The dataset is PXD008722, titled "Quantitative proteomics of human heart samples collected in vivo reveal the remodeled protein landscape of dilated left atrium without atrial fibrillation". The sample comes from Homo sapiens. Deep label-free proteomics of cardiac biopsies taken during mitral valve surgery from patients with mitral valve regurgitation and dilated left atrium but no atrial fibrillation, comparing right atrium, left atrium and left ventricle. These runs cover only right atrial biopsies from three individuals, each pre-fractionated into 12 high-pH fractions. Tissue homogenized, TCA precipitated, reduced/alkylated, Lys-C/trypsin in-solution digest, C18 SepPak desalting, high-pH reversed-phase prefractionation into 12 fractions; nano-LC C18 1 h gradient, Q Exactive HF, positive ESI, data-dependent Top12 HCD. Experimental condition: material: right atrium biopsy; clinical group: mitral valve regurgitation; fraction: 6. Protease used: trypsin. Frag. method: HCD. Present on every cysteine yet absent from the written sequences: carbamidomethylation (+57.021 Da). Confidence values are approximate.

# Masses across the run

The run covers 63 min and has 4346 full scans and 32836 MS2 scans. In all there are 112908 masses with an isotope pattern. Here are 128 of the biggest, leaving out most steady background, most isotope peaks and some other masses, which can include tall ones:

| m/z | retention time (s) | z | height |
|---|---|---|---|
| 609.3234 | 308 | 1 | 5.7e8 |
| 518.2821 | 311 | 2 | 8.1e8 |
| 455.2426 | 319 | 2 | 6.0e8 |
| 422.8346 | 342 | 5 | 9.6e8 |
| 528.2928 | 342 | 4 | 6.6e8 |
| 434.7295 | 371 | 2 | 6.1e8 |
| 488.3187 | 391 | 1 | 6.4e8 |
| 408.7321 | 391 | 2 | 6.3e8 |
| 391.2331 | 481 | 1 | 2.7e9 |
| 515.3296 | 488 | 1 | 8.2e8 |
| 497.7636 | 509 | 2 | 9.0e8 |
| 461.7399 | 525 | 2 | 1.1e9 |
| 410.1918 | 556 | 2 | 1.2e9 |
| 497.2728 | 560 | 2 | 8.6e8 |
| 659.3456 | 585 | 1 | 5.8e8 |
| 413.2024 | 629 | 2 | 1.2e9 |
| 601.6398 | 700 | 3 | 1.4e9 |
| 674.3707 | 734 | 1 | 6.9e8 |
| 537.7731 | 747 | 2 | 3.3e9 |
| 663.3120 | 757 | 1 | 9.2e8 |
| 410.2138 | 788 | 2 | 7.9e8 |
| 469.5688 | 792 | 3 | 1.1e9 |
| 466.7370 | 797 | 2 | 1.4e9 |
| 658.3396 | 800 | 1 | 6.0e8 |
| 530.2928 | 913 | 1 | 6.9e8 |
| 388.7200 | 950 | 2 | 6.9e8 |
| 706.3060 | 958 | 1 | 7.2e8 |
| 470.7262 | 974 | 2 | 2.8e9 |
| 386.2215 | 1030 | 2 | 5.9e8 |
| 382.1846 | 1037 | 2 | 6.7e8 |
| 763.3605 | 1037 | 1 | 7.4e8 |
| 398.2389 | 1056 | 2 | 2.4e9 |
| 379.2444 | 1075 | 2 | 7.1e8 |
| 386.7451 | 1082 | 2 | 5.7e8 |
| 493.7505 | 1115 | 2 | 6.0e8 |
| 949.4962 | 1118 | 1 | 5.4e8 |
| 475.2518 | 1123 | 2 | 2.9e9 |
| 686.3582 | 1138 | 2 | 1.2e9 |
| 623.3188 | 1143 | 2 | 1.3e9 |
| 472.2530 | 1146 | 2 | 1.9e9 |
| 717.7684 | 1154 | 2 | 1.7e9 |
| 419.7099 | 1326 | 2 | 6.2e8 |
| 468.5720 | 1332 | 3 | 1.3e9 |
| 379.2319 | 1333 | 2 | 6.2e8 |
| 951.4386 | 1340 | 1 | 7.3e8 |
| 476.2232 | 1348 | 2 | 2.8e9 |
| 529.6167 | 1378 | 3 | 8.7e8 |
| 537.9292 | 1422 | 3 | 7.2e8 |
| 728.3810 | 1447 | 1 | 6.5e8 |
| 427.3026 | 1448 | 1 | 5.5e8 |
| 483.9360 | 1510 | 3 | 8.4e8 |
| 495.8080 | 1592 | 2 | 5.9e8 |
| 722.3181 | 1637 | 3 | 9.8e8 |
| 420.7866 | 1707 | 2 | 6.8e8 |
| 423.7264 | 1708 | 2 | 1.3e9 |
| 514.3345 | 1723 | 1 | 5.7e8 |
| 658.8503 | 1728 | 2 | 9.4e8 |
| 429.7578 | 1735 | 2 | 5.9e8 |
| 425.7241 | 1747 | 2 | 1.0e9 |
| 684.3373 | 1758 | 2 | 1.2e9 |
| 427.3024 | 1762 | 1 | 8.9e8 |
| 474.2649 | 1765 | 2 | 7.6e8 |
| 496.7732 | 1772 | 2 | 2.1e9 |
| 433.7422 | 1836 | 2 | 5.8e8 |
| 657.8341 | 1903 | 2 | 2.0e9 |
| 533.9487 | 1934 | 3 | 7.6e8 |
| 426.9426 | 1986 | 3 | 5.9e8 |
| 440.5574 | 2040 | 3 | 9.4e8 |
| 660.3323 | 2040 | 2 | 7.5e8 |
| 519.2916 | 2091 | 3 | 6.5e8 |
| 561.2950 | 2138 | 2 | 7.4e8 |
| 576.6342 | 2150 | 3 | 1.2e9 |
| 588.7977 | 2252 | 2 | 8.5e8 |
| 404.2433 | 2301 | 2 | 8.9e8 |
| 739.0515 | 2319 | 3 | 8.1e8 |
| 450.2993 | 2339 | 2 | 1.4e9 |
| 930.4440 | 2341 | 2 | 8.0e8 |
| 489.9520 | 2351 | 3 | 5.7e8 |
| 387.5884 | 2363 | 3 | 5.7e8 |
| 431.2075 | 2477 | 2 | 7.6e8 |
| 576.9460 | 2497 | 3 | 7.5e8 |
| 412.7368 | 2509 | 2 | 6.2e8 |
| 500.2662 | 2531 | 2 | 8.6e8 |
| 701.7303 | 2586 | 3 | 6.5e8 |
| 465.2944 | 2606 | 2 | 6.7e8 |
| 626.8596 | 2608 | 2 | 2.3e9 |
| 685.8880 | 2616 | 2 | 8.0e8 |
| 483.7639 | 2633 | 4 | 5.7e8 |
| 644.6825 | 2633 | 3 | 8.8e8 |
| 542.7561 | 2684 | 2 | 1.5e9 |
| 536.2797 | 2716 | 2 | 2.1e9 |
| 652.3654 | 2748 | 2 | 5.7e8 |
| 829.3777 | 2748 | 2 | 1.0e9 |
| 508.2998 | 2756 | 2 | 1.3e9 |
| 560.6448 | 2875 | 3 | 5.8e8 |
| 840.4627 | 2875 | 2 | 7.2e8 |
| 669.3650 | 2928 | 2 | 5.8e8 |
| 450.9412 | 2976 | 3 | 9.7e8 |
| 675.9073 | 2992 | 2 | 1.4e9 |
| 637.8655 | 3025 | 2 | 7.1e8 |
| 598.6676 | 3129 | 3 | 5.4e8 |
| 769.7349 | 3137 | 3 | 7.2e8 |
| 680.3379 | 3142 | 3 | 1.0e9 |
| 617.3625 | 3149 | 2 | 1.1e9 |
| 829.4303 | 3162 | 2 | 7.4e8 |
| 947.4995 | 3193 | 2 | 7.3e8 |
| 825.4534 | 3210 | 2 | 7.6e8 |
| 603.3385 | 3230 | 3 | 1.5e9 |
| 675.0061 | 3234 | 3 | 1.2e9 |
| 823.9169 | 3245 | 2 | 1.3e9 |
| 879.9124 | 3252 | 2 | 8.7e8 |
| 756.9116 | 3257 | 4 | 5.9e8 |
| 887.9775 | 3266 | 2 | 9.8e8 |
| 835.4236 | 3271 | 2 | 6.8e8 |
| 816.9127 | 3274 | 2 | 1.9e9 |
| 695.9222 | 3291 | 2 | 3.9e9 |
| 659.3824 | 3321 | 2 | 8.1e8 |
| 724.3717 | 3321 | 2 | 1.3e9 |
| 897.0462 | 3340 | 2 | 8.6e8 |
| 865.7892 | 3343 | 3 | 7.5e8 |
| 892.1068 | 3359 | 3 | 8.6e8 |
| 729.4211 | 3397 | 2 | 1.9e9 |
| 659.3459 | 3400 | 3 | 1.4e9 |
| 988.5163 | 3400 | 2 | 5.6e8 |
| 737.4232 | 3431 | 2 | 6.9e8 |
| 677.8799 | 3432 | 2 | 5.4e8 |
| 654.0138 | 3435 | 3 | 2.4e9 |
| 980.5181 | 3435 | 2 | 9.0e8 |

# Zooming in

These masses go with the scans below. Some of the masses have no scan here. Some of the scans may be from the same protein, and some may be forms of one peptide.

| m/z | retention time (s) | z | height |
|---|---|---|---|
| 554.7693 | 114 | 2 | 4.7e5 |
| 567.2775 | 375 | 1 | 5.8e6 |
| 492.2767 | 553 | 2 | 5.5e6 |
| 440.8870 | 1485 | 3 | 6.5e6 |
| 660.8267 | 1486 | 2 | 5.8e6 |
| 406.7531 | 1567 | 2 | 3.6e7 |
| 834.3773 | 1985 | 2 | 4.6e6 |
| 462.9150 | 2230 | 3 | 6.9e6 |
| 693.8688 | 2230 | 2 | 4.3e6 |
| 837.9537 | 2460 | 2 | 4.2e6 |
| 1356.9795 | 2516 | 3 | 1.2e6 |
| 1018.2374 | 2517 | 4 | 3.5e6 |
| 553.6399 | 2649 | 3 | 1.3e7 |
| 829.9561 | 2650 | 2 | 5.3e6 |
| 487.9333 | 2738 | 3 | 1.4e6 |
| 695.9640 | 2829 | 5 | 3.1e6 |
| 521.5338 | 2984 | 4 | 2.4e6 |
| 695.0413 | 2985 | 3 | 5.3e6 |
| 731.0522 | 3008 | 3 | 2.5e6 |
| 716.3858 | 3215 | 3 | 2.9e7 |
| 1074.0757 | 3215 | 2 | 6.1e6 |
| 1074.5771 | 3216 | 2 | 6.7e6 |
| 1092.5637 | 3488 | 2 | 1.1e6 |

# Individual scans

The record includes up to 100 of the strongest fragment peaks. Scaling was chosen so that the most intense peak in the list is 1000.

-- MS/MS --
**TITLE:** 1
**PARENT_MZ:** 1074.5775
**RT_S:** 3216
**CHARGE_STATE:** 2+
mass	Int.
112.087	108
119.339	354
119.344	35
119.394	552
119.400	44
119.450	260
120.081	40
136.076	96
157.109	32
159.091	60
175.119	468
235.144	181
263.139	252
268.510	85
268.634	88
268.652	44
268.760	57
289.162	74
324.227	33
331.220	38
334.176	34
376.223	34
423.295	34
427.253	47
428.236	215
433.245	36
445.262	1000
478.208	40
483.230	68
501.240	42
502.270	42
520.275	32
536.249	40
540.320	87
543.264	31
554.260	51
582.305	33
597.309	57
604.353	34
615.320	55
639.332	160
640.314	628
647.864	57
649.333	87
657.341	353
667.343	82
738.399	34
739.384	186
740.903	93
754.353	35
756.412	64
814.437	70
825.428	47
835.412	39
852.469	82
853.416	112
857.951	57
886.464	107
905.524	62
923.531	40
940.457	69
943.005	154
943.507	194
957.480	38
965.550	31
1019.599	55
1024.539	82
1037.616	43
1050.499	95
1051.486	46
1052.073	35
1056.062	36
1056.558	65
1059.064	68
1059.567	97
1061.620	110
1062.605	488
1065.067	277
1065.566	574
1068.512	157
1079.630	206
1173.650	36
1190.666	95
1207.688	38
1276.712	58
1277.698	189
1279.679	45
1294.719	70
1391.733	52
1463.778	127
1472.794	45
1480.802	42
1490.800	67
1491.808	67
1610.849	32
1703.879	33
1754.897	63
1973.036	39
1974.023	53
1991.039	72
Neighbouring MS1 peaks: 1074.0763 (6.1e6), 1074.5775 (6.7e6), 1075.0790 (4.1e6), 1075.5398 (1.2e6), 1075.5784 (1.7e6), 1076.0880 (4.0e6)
Interpreted peaks:
y1: 175.119
y2: 331.220
y3: 445.262
y5: 657.341
y6: 756.412
y9: 1079.630
y9++: 540.320
y10: 1207.688
y10++: 604.353
y11: 1294.719
y11++: 647.864
y12: 1480.802
y12++: 740.903
y13++: 814.437
y14++: 857.951
y15++: 886.464
y16++: 943.005
y17++: 1024.539
b2: 263.139
b3: 376.223
b4: 433.245
b5: 520.275
b6: 667.343
b7: 853.416
b8: 940.457
b9: 1068.512
b12: 1391.733
b13: 1490.800
b17: 1973.036
y1-H2O: 157.109
y3-H2O: 427.253
y3-NH3: 428.236
y4-NH3: 543.264
y5-H2O: 639.332
y5-NH3: 640.314
y6-H2O: 738.399
y6-NH3: 739.384
y7-NH3: 852.469
y8-NH3: 965.550
y9-H2O: 1061.620
y9-NH3: 1062.605
y10-NH3: 1190.666
y11-H2O: 1276.712
y11-NH3: 1277.698
y12-NH3: 1463.778
y13-NH3: 1610.849
y15-NH3: 1754.897
b5-H2O: 502.270
b6-H2O: 649.333
b7-H2O: 835.412
b9-H2O: 1050.499
b9-NH3: 1051.486
b13-H2O: 1472.794
a2: 235.144
a7: 825.428
parent-H2O++: 1065.067
parent-NH3++: 1065.566
int PLL: 324.227
int YIG: 334.176
int PLLV: 423.295
int GSFW: 478.208
int PDNR: 483.230
imm R-NH3: 112.087
imm F: 120.081
imm Y: 136.076
imm W: 159.091
y16++ isotope: 943.507
b13 isotope: 1491.808
b17 isotope: 1974.023
Likeliest peptide: VYIGSFWSQPLLVPDNRR selected as M+1 (prob. 99%)

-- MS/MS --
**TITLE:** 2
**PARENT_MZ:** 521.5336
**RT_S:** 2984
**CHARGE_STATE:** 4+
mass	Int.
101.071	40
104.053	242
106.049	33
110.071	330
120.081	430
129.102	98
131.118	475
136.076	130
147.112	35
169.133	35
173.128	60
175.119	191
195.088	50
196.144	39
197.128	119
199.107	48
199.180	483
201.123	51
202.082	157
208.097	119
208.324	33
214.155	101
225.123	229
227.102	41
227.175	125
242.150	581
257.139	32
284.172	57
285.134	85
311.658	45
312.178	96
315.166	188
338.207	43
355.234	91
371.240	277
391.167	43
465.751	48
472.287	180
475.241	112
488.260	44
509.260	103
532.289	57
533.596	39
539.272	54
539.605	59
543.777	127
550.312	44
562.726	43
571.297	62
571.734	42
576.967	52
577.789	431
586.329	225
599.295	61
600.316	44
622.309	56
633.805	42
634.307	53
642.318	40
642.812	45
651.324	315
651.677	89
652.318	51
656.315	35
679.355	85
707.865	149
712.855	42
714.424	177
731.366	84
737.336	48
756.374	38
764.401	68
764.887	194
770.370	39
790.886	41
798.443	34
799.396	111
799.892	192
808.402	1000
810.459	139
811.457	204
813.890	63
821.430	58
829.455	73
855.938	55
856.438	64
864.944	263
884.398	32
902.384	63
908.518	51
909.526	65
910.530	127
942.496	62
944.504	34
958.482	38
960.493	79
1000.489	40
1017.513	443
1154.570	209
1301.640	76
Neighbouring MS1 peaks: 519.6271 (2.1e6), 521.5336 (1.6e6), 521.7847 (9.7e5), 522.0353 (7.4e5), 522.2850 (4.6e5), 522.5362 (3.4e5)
Interpreted peaks:
y1: 175.119
y3: 371.240
y4: 472.287
y5: 586.329
y6: 714.424
y7: 829.455
y8: 960.493
y9: 1017.513
y9++: 509.260
y10: 1154.570
y10++: 577.789
y11: 1301.640
y11++: 651.324
y12++: 707.865
y13++: 764.887
y14++: 808.402
y14+++: 539.272
y15++: 864.944
y15+++: 576.967
b2: 242.150
b3: 355.234
y9-NH3: 1000.489
y11-H2O++: 642.318
y11-NH3++: 642.812
y13-NH3++: 756.374
y14-H2O++: 799.396
y14-NH3++: 799.892
y15-H2O++: 855.938
y15-NH3++: 856.438
b2-NH3: 225.123
b3-NH3: 338.207
a2: 214.155
int PV-CO: 169.133
int LS-CO: 173.128
int HG: 195.088
int PV: 197.128
int TP: 199.107
int LL-CO: 199.180
int LS: 201.123
int SN: 202.082
int LL: 227.175
int FH-CO: 257.139
int FH: 285.134
int LSN: 315.166
imm Q: 101.071
imm M: 104.053
imm H: 110.071
imm F: 120.081
y14+++ isotope: 539.605
Likeliest peptide: LQLLSNLFHGMDKNTPVR (prob. 99%)

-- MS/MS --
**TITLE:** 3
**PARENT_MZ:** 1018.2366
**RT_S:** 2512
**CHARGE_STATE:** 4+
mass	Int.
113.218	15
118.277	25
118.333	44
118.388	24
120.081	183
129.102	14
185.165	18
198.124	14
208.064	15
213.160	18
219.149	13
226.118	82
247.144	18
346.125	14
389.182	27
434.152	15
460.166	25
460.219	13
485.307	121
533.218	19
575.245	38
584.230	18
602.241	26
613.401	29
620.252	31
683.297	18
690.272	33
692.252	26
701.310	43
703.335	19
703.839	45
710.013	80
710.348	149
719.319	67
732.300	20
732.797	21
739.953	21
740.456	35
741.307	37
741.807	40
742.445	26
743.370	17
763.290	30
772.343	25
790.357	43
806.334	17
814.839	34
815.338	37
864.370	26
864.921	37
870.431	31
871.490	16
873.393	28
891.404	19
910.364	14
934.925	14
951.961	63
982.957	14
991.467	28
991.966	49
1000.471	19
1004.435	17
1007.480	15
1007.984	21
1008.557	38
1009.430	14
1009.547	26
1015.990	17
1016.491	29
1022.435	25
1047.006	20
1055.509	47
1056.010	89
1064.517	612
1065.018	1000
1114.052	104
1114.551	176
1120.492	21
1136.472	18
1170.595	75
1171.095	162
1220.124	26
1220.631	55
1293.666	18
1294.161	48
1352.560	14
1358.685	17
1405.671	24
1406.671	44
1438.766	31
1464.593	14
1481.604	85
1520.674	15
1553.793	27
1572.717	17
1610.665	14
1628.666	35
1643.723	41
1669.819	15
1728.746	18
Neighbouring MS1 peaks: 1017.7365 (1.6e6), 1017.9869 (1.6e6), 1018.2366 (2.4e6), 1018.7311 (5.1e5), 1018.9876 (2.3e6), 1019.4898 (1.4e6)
Interpreted peaks:
y4: 485.307
y5: 613.401
y6: 742.445
y7: 871.490
y12: 1438.766
y13: 1553.793
y15++: 870.431
y16++: 951.961
y17++: 1015.990
y18++: 1064.517
y18+++: 710.013
y19++: 1114.052
y20++: 1170.595
y21++: 1220.124
y22++: 1293.666
b6: 533.218
b7: 620.252
b8: 719.319
b9: 790.357
b10: 891.404
b11: 1022.435
b14: 1352.560
b15: 1481.604
b16: 1628.666
y1-H2O: 129.102
y17-NH3++: 1007.480
y18-H2O++: 1055.509
y18-NH3++: 1056.010
b3-H2O: 226.118
b7-H2O: 602.241
b8-H2O: 701.310
b9-H2O: 772.343
b10-H2O: 873.393
b11-H2O: 1004.435
b16-H2O: 1610.665
int VL-CO: 185.165
int VL: 213.160
int FV-CO: 219.149
int FV: 247.144
int SEE: 346.125
int PQY: 389.182
int NSEE: 460.166
int PQYA: 460.219
int PQYAD: 575.245
int PQYADD: 690.272
imm F: 120.081
y18+++ isotope: 710.348
y17-NH3++ isotope: 1007.984
y17++ isotope: 1016.491
y18++ isotope: 1065.018
y19++ isotope: 1114.551
y20++ isotope: 1171.095
y21++ isotope: 1220.631
y22++ isotope: 1294.161
Likeliest peptide: VSGSSDSVATMNSEEFVLVPQYADDNSTKHEEKPQLK selected as M+3 (prob. 99%)

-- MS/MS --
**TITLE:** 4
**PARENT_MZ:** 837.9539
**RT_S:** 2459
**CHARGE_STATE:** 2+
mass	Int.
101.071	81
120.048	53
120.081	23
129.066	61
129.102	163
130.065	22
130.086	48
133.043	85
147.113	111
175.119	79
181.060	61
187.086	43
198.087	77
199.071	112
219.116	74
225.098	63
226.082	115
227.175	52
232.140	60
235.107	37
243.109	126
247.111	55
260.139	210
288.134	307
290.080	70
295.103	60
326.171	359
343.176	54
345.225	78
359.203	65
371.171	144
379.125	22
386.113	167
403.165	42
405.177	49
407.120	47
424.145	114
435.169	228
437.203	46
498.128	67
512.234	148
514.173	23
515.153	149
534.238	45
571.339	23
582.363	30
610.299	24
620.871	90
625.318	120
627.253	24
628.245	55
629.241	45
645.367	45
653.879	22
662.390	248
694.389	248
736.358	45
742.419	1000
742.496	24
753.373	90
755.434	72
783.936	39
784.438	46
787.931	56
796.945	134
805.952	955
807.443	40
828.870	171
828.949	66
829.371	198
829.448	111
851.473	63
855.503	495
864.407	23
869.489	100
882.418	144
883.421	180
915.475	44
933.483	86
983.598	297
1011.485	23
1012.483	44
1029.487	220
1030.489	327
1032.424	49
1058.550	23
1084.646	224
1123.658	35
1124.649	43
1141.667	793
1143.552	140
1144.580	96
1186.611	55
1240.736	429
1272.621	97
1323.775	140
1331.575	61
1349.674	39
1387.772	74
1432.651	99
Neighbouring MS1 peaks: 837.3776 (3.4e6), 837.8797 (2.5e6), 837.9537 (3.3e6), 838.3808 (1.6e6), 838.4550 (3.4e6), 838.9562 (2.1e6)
Interpreted peaks:
y1: 175.119
y2: 232.140
y3: 345.225
y6: 645.367
y7: 742.419
y8: 855.503
y9: 983.598
y10: 1084.646
y11: 1141.667
y11++: 571.339
y12: 1240.736
y12++: 620.871
y13: 1387.772
y13++: 694.389
b2: 288.134
b3: 435.169
b4: 534.238
b8: 933.483
b10: 1144.580
y11-H2O: 1123.658
y11-NH3: 1124.649
y13-CH4SO: 1323.775
y13-CH4SO++: 662.390
b3-CH4SO: 371.171
b8-CH4SO: 869.489
b8-H2O: 915.475
a2: 260.139
parent-CH4SO++: 805.952
parent-H2O++: 828.949
int M[Oxidation]V-CO: 219.116
int M[Oxidation]V: 247.111
int M[Oxidation]VGT: 405.177
parent-H2O++ isotope: 829.448
Likeliest peptide: TWM[Oxidation]VGTKLPNSVLGR (prob. 99%)

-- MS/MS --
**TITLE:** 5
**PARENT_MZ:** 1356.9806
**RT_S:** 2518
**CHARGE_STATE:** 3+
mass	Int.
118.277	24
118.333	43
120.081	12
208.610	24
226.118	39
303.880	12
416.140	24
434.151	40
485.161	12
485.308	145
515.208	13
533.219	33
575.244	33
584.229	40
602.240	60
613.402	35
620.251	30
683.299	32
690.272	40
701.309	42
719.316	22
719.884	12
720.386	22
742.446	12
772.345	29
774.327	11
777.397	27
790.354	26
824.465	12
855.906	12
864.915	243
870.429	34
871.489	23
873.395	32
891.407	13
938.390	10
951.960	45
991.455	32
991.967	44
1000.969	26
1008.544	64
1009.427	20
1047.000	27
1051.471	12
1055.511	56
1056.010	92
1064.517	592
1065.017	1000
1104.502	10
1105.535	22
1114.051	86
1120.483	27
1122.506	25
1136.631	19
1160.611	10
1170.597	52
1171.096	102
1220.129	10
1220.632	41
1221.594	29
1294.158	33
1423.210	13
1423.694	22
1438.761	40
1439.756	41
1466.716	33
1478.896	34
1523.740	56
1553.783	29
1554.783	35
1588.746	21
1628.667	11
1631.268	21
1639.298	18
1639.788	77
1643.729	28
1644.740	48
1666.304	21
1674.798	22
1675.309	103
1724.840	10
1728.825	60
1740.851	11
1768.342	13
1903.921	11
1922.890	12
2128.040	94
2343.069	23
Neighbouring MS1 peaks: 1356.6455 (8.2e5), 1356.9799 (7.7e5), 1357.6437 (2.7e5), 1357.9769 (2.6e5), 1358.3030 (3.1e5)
Interpreted peaks:
y4: 485.308
y5: 613.402
y6: 742.446
y7: 871.489
y8: 1008.544
y9: 1136.631
y12: 1438.761
y12++: 719.884
y13: 1553.783
y13++: 777.397
y15++: 870.429
y16++: 951.960
y18: 2128.040
y18++: 1064.517
y19++: 1114.051
y20++: 1170.597
y21++: 1220.129
y27++: 1588.746
y28++: 1639.298
y29++: 1674.798
b6: 533.219
b7: 620.251
b8: 719.316
b9: 790.354
b10: 891.407
b16: 1628.667
y18-H2O++: 1055.511
y18-NH3++: 1056.010
y19-NH3++: 1105.535
y29-NH3++: 1666.304
b3-H2O: 226.118
b6-H2O: 515.208
b7-H2O: 602.240
b8-H2O: 701.309
b9-H2O: 772.345
b10-H2O: 873.395
b19-NH3: 1922.890
int ADDN: 416.140
int PQYAD: 575.244
int PQYADD: 690.272
imm F: 120.081
y12++ isotope: 720.386
y18++ isotope: 1065.017
y20++ isotope: 1171.096
y21++ isotope: 1220.632
y12 isotope: 1439.756
y13 isotope: 1554.783
y28++ isotope: 1639.788
y29++ isotope: 1675.309
Likeliest peptide: VSGSSDSVATMNSEEFVLVPQYADDNSTKHEEKPQLK selected as M+2 (prob. 90%) / VSGSSDSVATMN[Deamidated]SEEFVLVPQYADDNSTKHEEKPQLK selected as M+1 (prob. 5%)
Either deamidation, or the instrument picked a heavier isotope.

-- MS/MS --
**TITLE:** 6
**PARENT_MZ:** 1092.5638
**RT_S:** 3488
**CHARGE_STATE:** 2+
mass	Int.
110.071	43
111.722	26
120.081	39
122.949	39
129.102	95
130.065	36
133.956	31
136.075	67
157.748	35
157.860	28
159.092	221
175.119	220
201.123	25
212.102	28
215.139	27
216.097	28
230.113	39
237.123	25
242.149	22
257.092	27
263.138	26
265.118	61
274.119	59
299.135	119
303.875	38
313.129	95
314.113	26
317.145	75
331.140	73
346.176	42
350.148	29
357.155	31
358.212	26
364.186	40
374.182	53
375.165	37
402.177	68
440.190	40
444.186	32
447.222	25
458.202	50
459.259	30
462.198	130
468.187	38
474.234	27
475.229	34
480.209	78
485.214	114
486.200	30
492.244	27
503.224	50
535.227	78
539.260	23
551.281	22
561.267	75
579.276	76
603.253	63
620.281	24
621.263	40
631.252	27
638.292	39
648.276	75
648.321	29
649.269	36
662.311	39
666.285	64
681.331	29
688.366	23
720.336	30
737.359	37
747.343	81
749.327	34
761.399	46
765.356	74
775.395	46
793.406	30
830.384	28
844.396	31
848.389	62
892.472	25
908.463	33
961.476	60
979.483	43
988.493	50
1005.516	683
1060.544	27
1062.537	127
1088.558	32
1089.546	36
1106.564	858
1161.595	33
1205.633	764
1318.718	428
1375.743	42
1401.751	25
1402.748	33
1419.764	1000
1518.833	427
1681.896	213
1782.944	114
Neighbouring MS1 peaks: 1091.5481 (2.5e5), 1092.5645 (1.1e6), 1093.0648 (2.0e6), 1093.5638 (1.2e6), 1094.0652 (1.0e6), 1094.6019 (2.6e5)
Interpreted peaks:
y1: 175.119
y4: 535.227
y6: 761.399
y7: 908.463
y8: 1005.516
y9: 1106.564
y10: 1205.633
y11: 1318.718
y12: 1419.764
y13: 1518.833
y14: 1681.896
y15: 1782.944
b2: 274.119
b3: 331.140
b4: 402.177
b5: 503.224
b6: 666.285
b7: 765.356
b9: 979.483
y8-NH3: 988.493
y9-H2O: 1088.558
y9-NH3: 1089.546
y12-H2O: 1401.751
y12-NH3: 1402.748
b3-H2O: 313.129
b5-H2O: 485.214
b6-H2O: 648.276
b7-H2O: 747.343
b8-H2O: 848.389
b9-H2O: 961.476
b10-H2O: 1060.544
b11-H2O: 1161.595
a4: 374.182
a5: 475.229
a6: 638.292
a7: 737.359
int VT: 201.123
int GAT-H2O: 212.102
int TL: 215.139
int SGA: 216.097
int GAT: 230.113
int TY-CO: 237.123
int YV: 263.138
int TY: 265.118
int SGAT: 317.145
int TPF: 346.176
int PFL: 358.212
int TYV: 364.186
int TPFL: 459.259
imm F: 120.081
imm Y: 136.075
imm W: 159.092
Likeliest peptide: WSGATYVTLVTPFLLNMDR (prob. 99%)

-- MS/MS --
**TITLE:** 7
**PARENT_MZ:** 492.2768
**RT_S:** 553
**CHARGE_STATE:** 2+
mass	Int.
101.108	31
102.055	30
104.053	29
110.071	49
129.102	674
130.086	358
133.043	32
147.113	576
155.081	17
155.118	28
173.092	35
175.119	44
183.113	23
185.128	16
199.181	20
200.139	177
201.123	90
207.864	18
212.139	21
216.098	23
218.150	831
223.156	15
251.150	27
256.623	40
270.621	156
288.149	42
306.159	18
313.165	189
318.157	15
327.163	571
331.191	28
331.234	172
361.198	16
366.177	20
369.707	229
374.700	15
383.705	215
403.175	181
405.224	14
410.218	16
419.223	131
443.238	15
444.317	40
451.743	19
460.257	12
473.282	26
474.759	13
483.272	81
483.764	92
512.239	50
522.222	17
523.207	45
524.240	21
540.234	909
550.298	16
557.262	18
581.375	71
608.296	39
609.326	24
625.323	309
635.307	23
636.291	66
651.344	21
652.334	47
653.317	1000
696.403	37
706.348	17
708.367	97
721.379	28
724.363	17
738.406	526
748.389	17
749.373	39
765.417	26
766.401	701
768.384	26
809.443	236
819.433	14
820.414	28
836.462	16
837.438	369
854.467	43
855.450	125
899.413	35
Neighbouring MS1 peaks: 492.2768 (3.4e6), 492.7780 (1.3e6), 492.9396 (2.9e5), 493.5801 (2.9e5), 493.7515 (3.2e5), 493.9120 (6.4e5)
Interpreted peaks:
y1: 147.113
y2: 218.150
y3: 331.234
y4: 444.317
y5: 581.375
y6: 696.403
b2: 288.149
b3: 403.175
b4: 540.234
b4++: 270.621
b5: 653.317
b5++: 327.163
b6: 766.401
b6++: 383.705
b7: 837.438
b7++: 419.223
y1-H2O: 129.102
y1-NH3: 130.086
y2-H2O: 200.139
y2-NH3: 201.123
b4-H2O: 522.222
b4-NH3: 523.207
b5-H2O: 635.307
b5-NH3: 636.291
b5-H2O++: 318.157
b6-H2O: 748.389
b6-NH3: 749.373
b6-H2O++: 374.700
b7-H2O: 819.433
b7-NH3: 820.414
b7-H2O++: 410.218
a4: 512.239
a5: 625.323
a6: 738.406
a7: 809.443
parent-H2O++: 483.272
parent-NH3++: 483.764
int IA: 185.128
int HL-CO: 223.156
int HL: 251.150
int DHL: 366.177
imm K: 101.108
imm M: 104.053
imm H: 110.071
Likeliest peptide: MRDHLIAK (prob. 99%)

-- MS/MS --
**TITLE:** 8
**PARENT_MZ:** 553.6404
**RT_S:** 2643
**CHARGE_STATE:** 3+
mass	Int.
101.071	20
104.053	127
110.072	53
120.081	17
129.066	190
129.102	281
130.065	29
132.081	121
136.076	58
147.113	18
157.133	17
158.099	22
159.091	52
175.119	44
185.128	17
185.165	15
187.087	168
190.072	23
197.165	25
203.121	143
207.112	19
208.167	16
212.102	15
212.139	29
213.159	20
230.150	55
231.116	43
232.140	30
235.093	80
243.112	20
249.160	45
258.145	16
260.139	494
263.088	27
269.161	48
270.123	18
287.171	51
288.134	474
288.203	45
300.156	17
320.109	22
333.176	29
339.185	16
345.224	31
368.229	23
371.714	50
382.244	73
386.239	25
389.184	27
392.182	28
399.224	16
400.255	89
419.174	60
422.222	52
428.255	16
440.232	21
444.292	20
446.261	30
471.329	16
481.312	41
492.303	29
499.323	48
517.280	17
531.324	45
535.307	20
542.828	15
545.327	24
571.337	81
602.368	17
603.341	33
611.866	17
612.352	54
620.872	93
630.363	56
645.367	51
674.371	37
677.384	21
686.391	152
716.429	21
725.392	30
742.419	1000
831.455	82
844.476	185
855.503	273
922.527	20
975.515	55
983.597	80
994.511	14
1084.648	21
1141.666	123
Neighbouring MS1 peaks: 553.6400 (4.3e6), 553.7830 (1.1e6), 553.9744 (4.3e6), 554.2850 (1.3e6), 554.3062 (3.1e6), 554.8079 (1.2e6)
Against scan 4, the neutral mass is about 15.99 Da lighter. Shared peaks include that scan's y6, y7, y8, y9, y10, y11, y11++ and y12++. Shifted by that mass, divided by the ion's charge: scan 4's b3 to 419.174, y13++ to 686.391.
Interpreted peaks:
y1: 175.119
y2: 232.140
y3: 345.224
y4: 444.292
y5: 531.324
y6: 645.367
y7: 742.419
y7++: 371.714
y8: 855.503
y8++: 428.255
y9: 983.597
y9++: 492.303
y10: 1084.648
y10++: 542.828
y11: 1141.666
y11++: 571.337
y12++: 620.872
y13++: 686.391
b2: 288.134
b3: 419.174
y7-NH3: 725.392
y12-H2O++: 611.866
y13-H2O++: 677.384
b2-H2O: 270.123
a2: 260.139
int VL-CO: 185.165
int MV-CO: 203.121
int PN: 212.102
int TK-H2O: 212.139
int VL: 213.159
int TK: 230.150
int MV: 231.116
int VGT: 258.145
int GTK-H2O: 269.161
int GTK: 287.171
int VGTK: 386.239
int MVGT: 389.184
int GTKL: 400.255
imm M: 104.053
imm W: 159.091
Likeliest peptide: TWMVGTKLPNSVLGR (prob. 99%)
Looks chimeric with: LYDIVTDLR (2+, m/z 554.31): y2 288.203, b3 392.182, y5 603.341, y6 716.429, y7 831.455

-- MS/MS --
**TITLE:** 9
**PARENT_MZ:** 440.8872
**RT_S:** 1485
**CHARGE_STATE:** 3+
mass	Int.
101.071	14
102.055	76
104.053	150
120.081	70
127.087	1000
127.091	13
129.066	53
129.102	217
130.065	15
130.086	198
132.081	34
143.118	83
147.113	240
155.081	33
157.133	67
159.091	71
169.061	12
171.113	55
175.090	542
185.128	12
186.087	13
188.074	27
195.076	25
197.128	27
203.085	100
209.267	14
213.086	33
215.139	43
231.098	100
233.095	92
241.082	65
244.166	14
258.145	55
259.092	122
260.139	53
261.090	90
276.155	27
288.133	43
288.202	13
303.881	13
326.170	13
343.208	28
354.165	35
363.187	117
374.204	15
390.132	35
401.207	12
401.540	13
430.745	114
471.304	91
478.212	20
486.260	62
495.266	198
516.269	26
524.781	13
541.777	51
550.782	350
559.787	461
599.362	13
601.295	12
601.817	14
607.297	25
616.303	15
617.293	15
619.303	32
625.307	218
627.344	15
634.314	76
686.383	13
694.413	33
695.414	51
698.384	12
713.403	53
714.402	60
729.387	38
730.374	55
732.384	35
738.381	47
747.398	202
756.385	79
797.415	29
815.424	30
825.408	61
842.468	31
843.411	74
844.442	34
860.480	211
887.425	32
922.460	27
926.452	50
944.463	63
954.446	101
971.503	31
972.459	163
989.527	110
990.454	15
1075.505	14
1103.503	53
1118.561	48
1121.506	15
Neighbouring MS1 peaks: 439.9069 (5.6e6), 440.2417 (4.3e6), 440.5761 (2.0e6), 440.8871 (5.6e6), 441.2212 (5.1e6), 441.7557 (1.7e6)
Interpreted peaks:
y1: 147.113
y2: 276.155
y3: 363.187
y4: 478.212
y5: 634.314
y6: 747.398
y6++: 374.204
y7: 860.480
y7++: 430.745
y8: 989.527
y8++: 495.266
y9: 1118.561
y9++: 559.787
y10++: 625.307
b2: 203.085
y1-H2O: 129.102
y1-NH3: 130.086
y2-H2O: 258.145
y4-NH3++: 231.098
y5-H2O: 616.303
y5-NH3: 617.293
y6-H2O: 729.387
y6-NH3: 730.374
y7-H2O: 842.468
y8-H2O++: 486.260
y9-H2O++: 550.782
a2: 175.090
int ME-CO: 233.095
int EE-H2O: 241.082
int EE: 259.092
int ME: 261.090
int MEE: 390.132
imm E: 102.055
imm M: 104.053
Likeliest peptide: AMEEILRDSEK (prob. 99%)

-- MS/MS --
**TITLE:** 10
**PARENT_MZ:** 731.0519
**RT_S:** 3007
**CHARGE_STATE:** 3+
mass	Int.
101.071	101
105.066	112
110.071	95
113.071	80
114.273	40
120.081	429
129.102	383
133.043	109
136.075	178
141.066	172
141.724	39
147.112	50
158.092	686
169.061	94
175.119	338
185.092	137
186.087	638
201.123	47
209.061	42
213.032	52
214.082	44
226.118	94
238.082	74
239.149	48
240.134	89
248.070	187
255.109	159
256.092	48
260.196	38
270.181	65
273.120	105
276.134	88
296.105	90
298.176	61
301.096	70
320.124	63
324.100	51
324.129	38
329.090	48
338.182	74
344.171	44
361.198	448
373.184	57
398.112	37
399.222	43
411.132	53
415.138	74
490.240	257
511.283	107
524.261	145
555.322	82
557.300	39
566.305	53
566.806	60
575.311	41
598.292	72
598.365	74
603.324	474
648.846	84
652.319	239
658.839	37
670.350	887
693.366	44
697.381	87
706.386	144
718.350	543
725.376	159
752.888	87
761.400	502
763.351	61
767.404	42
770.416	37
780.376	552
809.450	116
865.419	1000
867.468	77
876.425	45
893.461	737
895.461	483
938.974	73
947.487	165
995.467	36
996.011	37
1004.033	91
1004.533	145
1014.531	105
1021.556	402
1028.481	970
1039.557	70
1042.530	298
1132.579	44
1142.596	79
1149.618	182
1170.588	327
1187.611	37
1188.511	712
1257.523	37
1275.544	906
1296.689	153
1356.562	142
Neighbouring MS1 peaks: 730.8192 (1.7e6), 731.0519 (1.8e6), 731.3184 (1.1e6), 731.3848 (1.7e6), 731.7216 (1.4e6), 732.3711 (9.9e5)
Interpreted peaks:
y1: 175.119
y2: 338.182
y3: 524.261
y4: 652.319
y5: 780.376
y6: 893.461
y7: 1021.556
y7++: 511.283
y8: 1149.618
y8++: 575.311
y9: 1296.689
y9++: 648.846
y11++: 761.400
y14++: 947.487
y15++: 1004.033
y16++: 1039.557
y16+++: 693.366
b2: 185.092
b3: 298.176
b4: 399.222
b5: 555.322
b6: 670.350
b7: 767.404
b8: 895.461
b9: 1042.530
b10: 1170.588
b12++: 706.386
b13++: 770.416
y1-NH3: 158.092
y5-NH3: 763.351
y7-NH3: 1004.533
y8-NH3: 1132.579
y11-NH3++: 752.888
y14-NH3++: 938.974
b12-H2O++: 697.381
a3: 270.181
a8: 867.468
a9: 1014.531
a10: 1142.596
parent-NH3+++: 725.376
int PQ: 226.118
int QF: 276.134
int TRD: 373.184
imm Q: 101.071
imm F: 120.081
imm Y: 136.075
Likeliest peptide: [Acetyl]-AALTRDPQFQKLQQWYR (prob. 99%)
Looks chimeric with: NASCYFDIEWR (2+, m/z 730.82): b2 186.087, b3 273.120, y2 361.198, y3 490.240, y4 603.324, y5 718.350, y6 865.419, y7 1028.481, y8 1188.511, y9 1275.544

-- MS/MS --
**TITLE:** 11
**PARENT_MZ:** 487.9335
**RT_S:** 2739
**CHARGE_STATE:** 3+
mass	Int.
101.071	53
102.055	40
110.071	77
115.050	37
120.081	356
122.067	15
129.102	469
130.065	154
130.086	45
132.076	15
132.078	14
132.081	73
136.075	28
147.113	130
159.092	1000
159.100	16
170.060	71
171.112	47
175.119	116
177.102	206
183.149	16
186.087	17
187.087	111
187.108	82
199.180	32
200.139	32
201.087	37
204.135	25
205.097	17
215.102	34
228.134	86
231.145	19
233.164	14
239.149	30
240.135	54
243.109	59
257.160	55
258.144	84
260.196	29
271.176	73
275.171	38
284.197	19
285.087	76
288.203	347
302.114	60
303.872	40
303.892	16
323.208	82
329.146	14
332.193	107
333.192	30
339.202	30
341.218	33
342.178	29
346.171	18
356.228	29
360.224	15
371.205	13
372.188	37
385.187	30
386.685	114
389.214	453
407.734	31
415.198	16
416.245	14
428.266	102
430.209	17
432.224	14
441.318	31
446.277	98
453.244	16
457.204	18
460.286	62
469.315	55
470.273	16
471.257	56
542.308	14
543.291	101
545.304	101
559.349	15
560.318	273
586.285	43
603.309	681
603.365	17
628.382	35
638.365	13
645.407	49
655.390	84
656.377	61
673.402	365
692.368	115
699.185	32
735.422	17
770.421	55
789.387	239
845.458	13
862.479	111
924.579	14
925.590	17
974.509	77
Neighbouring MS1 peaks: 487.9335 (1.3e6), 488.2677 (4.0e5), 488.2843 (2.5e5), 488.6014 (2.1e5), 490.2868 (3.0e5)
Interpreted peaks:
y1: 147.113
y2: 275.171
y3: 332.193
y4: 389.214
y6: 603.309
y7: 789.387
b2: 205.097
b3: 333.192
b4: 446.277
b5: 560.318
b6: 673.402
b8: 974.509
y1-H2O: 129.102
y1-NH3: 130.086
y2-H2O: 257.160
y2-NH3: 258.144
y4-H2O: 371.205
y4-NH3: 372.188
y5-NH3: 471.257
y6-NH3: 586.285
y7-NH3++: 386.685
b2-H2O: 187.087
b4-H2O: 428.266
b5-H2O: 542.308
b5-NH3: 543.291
b6-H2O: 655.390
b6-NH3: 656.377
a2: 177.102
a6: 645.407
int GG: 115.050
int GQ: 186.087
int DV-CO: 187.108
int LN-CO: 200.139
int DV: 215.102
int LN: 228.134
int GGQ: 243.109
int WD: 302.114
int DVGG: 329.146
int LNI: 341.218
int VGGQ: 342.178
int KLN: 356.228
int IWD: 415.198
int KLNI: 469.315
imm Q: 101.071
imm F: 120.081
imm W: 159.092
Likeliest peptide: GFKLNIWDVGGQK (prob. 99%)

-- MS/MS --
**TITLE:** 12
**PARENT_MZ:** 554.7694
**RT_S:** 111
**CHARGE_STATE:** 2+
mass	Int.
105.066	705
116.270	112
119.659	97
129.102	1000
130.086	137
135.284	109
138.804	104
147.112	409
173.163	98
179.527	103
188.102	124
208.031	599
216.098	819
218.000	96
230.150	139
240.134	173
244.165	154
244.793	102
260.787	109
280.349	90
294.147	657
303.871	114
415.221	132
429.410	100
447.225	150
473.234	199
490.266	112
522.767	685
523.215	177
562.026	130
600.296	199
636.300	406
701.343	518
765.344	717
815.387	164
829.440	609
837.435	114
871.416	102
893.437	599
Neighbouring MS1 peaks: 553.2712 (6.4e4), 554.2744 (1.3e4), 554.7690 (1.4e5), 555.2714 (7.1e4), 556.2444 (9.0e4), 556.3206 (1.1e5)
Interpreted peaks:
y1: 147.112
y2: 294.147
y4: 523.215
y5: 636.300
y6: 765.344
y7: 893.437
y7++: 447.225
b2: 216.098
b4: 473.234
b7: 815.387
y1-H2O: 129.102
y1-NH3: 130.086
y2-CH4SO: 230.150
y6-CH4SO: 701.343
y7-CH4SO: 829.440
y7-CH4SO++: 415.221
a2: 188.102
parent-CH4SO++: 522.767
Likeliest peptide: SQKEINDM[Oxidation]K (prob. 99%)

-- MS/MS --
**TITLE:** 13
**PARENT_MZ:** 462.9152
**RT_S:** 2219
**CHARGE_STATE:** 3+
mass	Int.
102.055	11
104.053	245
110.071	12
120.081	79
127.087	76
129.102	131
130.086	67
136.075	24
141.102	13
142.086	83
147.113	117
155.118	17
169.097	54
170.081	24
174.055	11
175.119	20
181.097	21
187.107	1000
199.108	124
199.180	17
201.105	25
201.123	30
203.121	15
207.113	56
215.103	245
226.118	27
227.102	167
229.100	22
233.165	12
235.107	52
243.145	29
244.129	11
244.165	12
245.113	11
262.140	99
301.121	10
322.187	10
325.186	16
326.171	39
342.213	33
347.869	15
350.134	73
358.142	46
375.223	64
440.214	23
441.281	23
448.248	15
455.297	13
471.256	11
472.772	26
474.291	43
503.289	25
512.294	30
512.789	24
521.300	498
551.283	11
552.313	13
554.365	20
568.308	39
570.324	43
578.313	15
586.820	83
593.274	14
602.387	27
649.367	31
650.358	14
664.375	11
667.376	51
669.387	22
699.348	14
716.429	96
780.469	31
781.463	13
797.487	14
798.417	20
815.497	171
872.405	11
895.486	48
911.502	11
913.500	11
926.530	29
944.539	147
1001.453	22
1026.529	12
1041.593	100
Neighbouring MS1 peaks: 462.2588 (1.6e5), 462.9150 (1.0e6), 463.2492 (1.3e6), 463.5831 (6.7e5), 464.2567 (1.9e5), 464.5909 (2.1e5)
Interpreted peaks:
y1: 147.113
y2: 262.140
y3: 375.223
y4: 474.291
y5: 602.387
y6: 716.429
y7: 815.497
y8: 944.539
y8++: 472.772
y9: 1041.593
y9++: 521.300
y9+++: 347.869
y10++: 586.820
b2: 215.103
y1-H2O: 129.102
y1-NH3: 130.086
y2-H2O: 244.129
y2-NH3: 245.113
y7-H2O: 797.487
y8-H2O: 926.530
y9-H2O++: 512.294
y9-NH3++: 512.789
a2: 187.107
int PE-CO: 199.108
int MP-CO: 201.105
int PE: 227.102
int MP: 229.100
int NK: 243.145
int PEV: 326.171
int VNK: 342.213
int MPE: 358.142
int PEVN: 440.214
int VNKV: 441.281
int NKVL: 455.297
int EVNK: 471.256
int PEVNK: 568.308
int PEVNKV: 667.376
imm E: 102.055
imm M: 104.053
Likeliest peptide: DVMPEVNKVLDK (prob. 99%)

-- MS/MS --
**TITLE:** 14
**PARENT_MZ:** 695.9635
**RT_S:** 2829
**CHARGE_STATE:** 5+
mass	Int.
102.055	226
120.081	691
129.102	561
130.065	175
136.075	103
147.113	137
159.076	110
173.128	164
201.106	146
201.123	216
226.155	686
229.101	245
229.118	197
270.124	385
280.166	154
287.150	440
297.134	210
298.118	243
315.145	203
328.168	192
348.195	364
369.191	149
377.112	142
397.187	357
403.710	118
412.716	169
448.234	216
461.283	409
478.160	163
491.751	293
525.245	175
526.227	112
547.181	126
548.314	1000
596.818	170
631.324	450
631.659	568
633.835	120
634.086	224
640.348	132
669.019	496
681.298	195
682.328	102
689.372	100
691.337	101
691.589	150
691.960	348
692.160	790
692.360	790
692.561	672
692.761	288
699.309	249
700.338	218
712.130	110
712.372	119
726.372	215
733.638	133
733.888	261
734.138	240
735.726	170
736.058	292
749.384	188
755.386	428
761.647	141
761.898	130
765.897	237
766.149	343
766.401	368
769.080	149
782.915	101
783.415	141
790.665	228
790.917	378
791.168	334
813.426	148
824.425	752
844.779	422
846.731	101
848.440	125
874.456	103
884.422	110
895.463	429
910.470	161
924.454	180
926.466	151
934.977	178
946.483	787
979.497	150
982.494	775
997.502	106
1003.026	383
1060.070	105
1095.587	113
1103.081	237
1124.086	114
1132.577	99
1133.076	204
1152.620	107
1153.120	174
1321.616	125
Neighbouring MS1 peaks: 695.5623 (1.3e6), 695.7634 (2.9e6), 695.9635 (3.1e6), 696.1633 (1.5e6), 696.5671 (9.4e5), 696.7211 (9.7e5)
Interpreted peaks:
y1: 147.113
y4: 461.283
y5: 548.314
y6++: 348.195
y7: 824.425
y7++: 412.716
y8: 895.463
y8++: 448.234
y9: 982.494
y9++: 491.751
y9+++: 328.168
y10: 1095.587
y11++: 596.818
y17++: 874.456
y19++: 946.483
y19+++: 631.324
y20++: 1003.026
y20+++: 669.019
y22++: 1103.081
y22+++: 735.726
y23++: 1152.620
y25+++: 844.779
b2: 315.145
y1-H2O: 129.102
y7-H2O++: 403.710
b2-H2O: 297.134
b2-NH3: 298.118
b3-NH3: 397.187
b4-H2O: 525.245
b4-NH3: 526.227
b6-H2O: 699.309
b8-H2O: 924.454
b13-H2O++: 726.372
b14-H2O++: 782.915
b22-H2O++: 1132.577
b22-NH3++: 1133.076
a2: 287.150
parent-H2O^5: 691.960
parent-NH3^5: 692.160
int TG: 159.076
int SL-CO: 173.128
int PM-CO: 201.106
int SL: 201.123
int PK: 226.155
int PM: 229.101
int VE: 229.118
int PKPMVS: 640.348
imm E: 102.055
imm F: 120.081
y19+++ isotope: 631.659
parent-NH3^5 isotope: 692.360
parent-NH3^5 2nd isotope: 692.561
parent-NH3^5 3rd isotope: 692.761
y22+++ isotope: 736.058
b14-H2O++ isotope: 783.415
y23++ isotope: 1153.120
Likeliest peptide: QWVESSPKPMVSLLGSGRPTGSPLSAEFSGTRK selected as M+2 (prob. 99%)

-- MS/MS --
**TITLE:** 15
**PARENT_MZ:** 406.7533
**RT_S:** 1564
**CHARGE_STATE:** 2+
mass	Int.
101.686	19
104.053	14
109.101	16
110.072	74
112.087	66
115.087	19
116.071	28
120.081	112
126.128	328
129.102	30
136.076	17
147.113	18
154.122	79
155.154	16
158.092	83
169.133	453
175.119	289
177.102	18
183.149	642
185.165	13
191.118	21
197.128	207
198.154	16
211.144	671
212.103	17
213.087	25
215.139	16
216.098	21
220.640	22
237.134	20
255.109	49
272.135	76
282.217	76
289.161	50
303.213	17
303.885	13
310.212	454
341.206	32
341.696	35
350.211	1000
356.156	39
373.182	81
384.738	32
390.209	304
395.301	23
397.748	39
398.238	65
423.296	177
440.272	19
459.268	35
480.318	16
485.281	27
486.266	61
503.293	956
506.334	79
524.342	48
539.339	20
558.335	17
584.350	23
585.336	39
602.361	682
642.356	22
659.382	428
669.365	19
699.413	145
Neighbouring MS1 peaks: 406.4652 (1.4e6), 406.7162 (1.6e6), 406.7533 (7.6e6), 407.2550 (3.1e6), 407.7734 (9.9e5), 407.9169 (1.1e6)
Interpreted peaks: nothing assigned
Likeliest peptide: unidentified

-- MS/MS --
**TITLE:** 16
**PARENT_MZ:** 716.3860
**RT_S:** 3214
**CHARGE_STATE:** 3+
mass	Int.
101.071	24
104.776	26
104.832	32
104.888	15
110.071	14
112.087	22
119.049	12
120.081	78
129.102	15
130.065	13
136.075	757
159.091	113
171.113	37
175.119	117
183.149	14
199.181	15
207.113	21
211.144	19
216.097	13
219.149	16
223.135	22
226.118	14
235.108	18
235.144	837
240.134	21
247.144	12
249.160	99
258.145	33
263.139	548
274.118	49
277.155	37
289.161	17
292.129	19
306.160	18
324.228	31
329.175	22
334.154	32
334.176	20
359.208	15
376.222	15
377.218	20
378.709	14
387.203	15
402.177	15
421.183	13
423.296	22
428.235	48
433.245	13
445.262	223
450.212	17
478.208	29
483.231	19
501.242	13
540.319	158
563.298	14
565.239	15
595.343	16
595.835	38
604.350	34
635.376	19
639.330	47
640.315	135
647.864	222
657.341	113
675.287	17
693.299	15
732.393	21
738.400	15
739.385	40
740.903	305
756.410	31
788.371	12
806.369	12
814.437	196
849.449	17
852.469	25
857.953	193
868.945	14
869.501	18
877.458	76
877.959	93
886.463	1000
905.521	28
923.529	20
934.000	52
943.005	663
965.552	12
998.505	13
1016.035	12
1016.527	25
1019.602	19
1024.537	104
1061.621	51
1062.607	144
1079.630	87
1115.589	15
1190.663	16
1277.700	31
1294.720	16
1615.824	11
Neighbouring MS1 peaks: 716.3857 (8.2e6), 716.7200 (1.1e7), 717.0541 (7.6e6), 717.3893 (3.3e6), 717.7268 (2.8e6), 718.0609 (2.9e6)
Interpreted peaks:
y1: 175.119
y3: 445.262
y3++: 223.135
y5: 657.341
y5++: 329.175
y6: 756.410
y6++: 378.709
y7: 869.501
y9: 1079.630
y9++: 540.319
y10++: 604.350
y11: 1294.720
y11++: 647.864
y12++: 740.903
y13++: 814.437
y14++: 857.953
y15++: 886.463
y16++: 943.005
y17++: 1024.537
b2: 263.139
b3: 376.222
b4: 433.245
y3-NH3: 428.235
y5-H2O: 639.330
y5-NH3: 640.315
y6-H2O: 738.400
y6-NH3: 739.385
y7-NH3: 852.469
y8-NH3: 965.552
y9-H2O: 1061.621
y9-NH3: 1062.607
y10-NH3: 1190.663
y10-H2O++: 595.343
y10-NH3++: 595.835
y11-NH3: 1277.700
y12-NH3++: 732.393
y15-H2O++: 877.458
y15-NH3++: 877.959
y16-H2O++: 934.000
a2: 235.144
int IG: 171.113
int PL-CO: 183.149
int SF-CO: 207.113
int PL: 211.144
int SQ: 216.097
int QP: 226.118
int SF: 235.108
int IGS-H2O: 240.134
int YI-CO: 249.160
int IGS: 258.145
int WS: 274.118
int YI: 277.155
int GSF: 292.129
int FW-CO: 306.160
int PLL: 324.228
int FW: 334.154
int YIG: 334.176
int WSQ: 402.177
int SFW: 421.183
int PLLV: 423.296
int GSFW: 478.208
int PDNR: 483.231
int PLLVPD: 635.376
imm Q: 101.071
imm R-NH3: 112.087
imm F: 120.081
imm Y: 136.075
imm W: 159.091
Likeliest peptide: VYIGSFWSQPLLVPDNRR (prob. 99%)

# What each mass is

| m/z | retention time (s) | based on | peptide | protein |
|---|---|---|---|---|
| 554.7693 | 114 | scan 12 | SQKEINDM[Oxidation]K | CKAP4 |
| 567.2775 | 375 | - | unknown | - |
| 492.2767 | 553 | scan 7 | MRDHLIAK | SRPRA |
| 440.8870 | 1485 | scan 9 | AMEEILRDSEK | RABGAP1L |
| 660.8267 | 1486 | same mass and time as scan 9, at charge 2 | AMEEILRDSEK | RABGAP1L |
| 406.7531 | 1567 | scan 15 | unknown | - |
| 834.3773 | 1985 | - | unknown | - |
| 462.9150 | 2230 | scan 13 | DVMPEVNKVLDK | GPI |
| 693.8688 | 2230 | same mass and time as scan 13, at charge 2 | DVMPEVNKVLDK | GPI |
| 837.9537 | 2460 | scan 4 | TWM[Oxidation]VGTKLPNSVLGR | EHD2 |
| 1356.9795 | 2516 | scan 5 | VSGSSDSVATMNSEEFVLVPQYADDNSTKHEEKPQLK selected as M+2 | RABGAP1L |
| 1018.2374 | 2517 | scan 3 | VSGSSDSVATMNSEEFVLVPQYADDNSTKHEEKPQLK selected as M+3 | RABGAP1L |
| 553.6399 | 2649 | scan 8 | TWMVGTKLPNSVLGR | EHD2 |
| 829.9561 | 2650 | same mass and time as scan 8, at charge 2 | TWMVGTKLPNSVLGR | EHD2 |
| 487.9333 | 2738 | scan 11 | GFKLNIWDVGGQK | ARL2 |
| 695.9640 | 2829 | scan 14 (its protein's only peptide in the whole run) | QWVESSPKPMVSLLGSGRPTGSPLSAEFSGTRK selected as M+2 | TNS3 (rests on one peptide) |
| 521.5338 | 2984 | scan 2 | LQLLSNLFHGMDKNTPVR | EIF3M |
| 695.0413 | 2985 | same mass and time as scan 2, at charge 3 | LQLLSNLFHGMDKNTPVR | EIF3M |
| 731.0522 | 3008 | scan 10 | [Acetyl]-AALTRDPQFQKLQQWYR | GPI |
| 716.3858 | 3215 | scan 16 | VYIGSFWSQPLLVPDNRR | EHD2 |
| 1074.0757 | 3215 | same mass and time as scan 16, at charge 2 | VYIGSFWSQPLLVPDNRR | EHD2 |
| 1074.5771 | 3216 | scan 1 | VYIGSFWSQPLLVPDNRR selected as M+1 | EHD2 |
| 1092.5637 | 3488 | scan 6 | WSGATYVTLVTPFLLNMDR | RTN4IP1 |

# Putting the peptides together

- Scans 1, 4, 8 and 16: 2 peptides of EH domain-containing protein 2 (EHD2, Q9NZN4). These scans cover residues 252-269 and 474-488 of its 543 residues.
- Scans 3, 5 and 9: 2 peptides of Rab GTPase-activating protein 1-like (RABGAP1L, Q5R372). These scans cover residues 10-46 and 58-68 of its 815 residues.
- Scans 10 and 13: 2 peptides of Glucose-6-phosphate isomerase (GPI, P06744). These scans cover residues 2-18 and 117-128 of its 558 residues.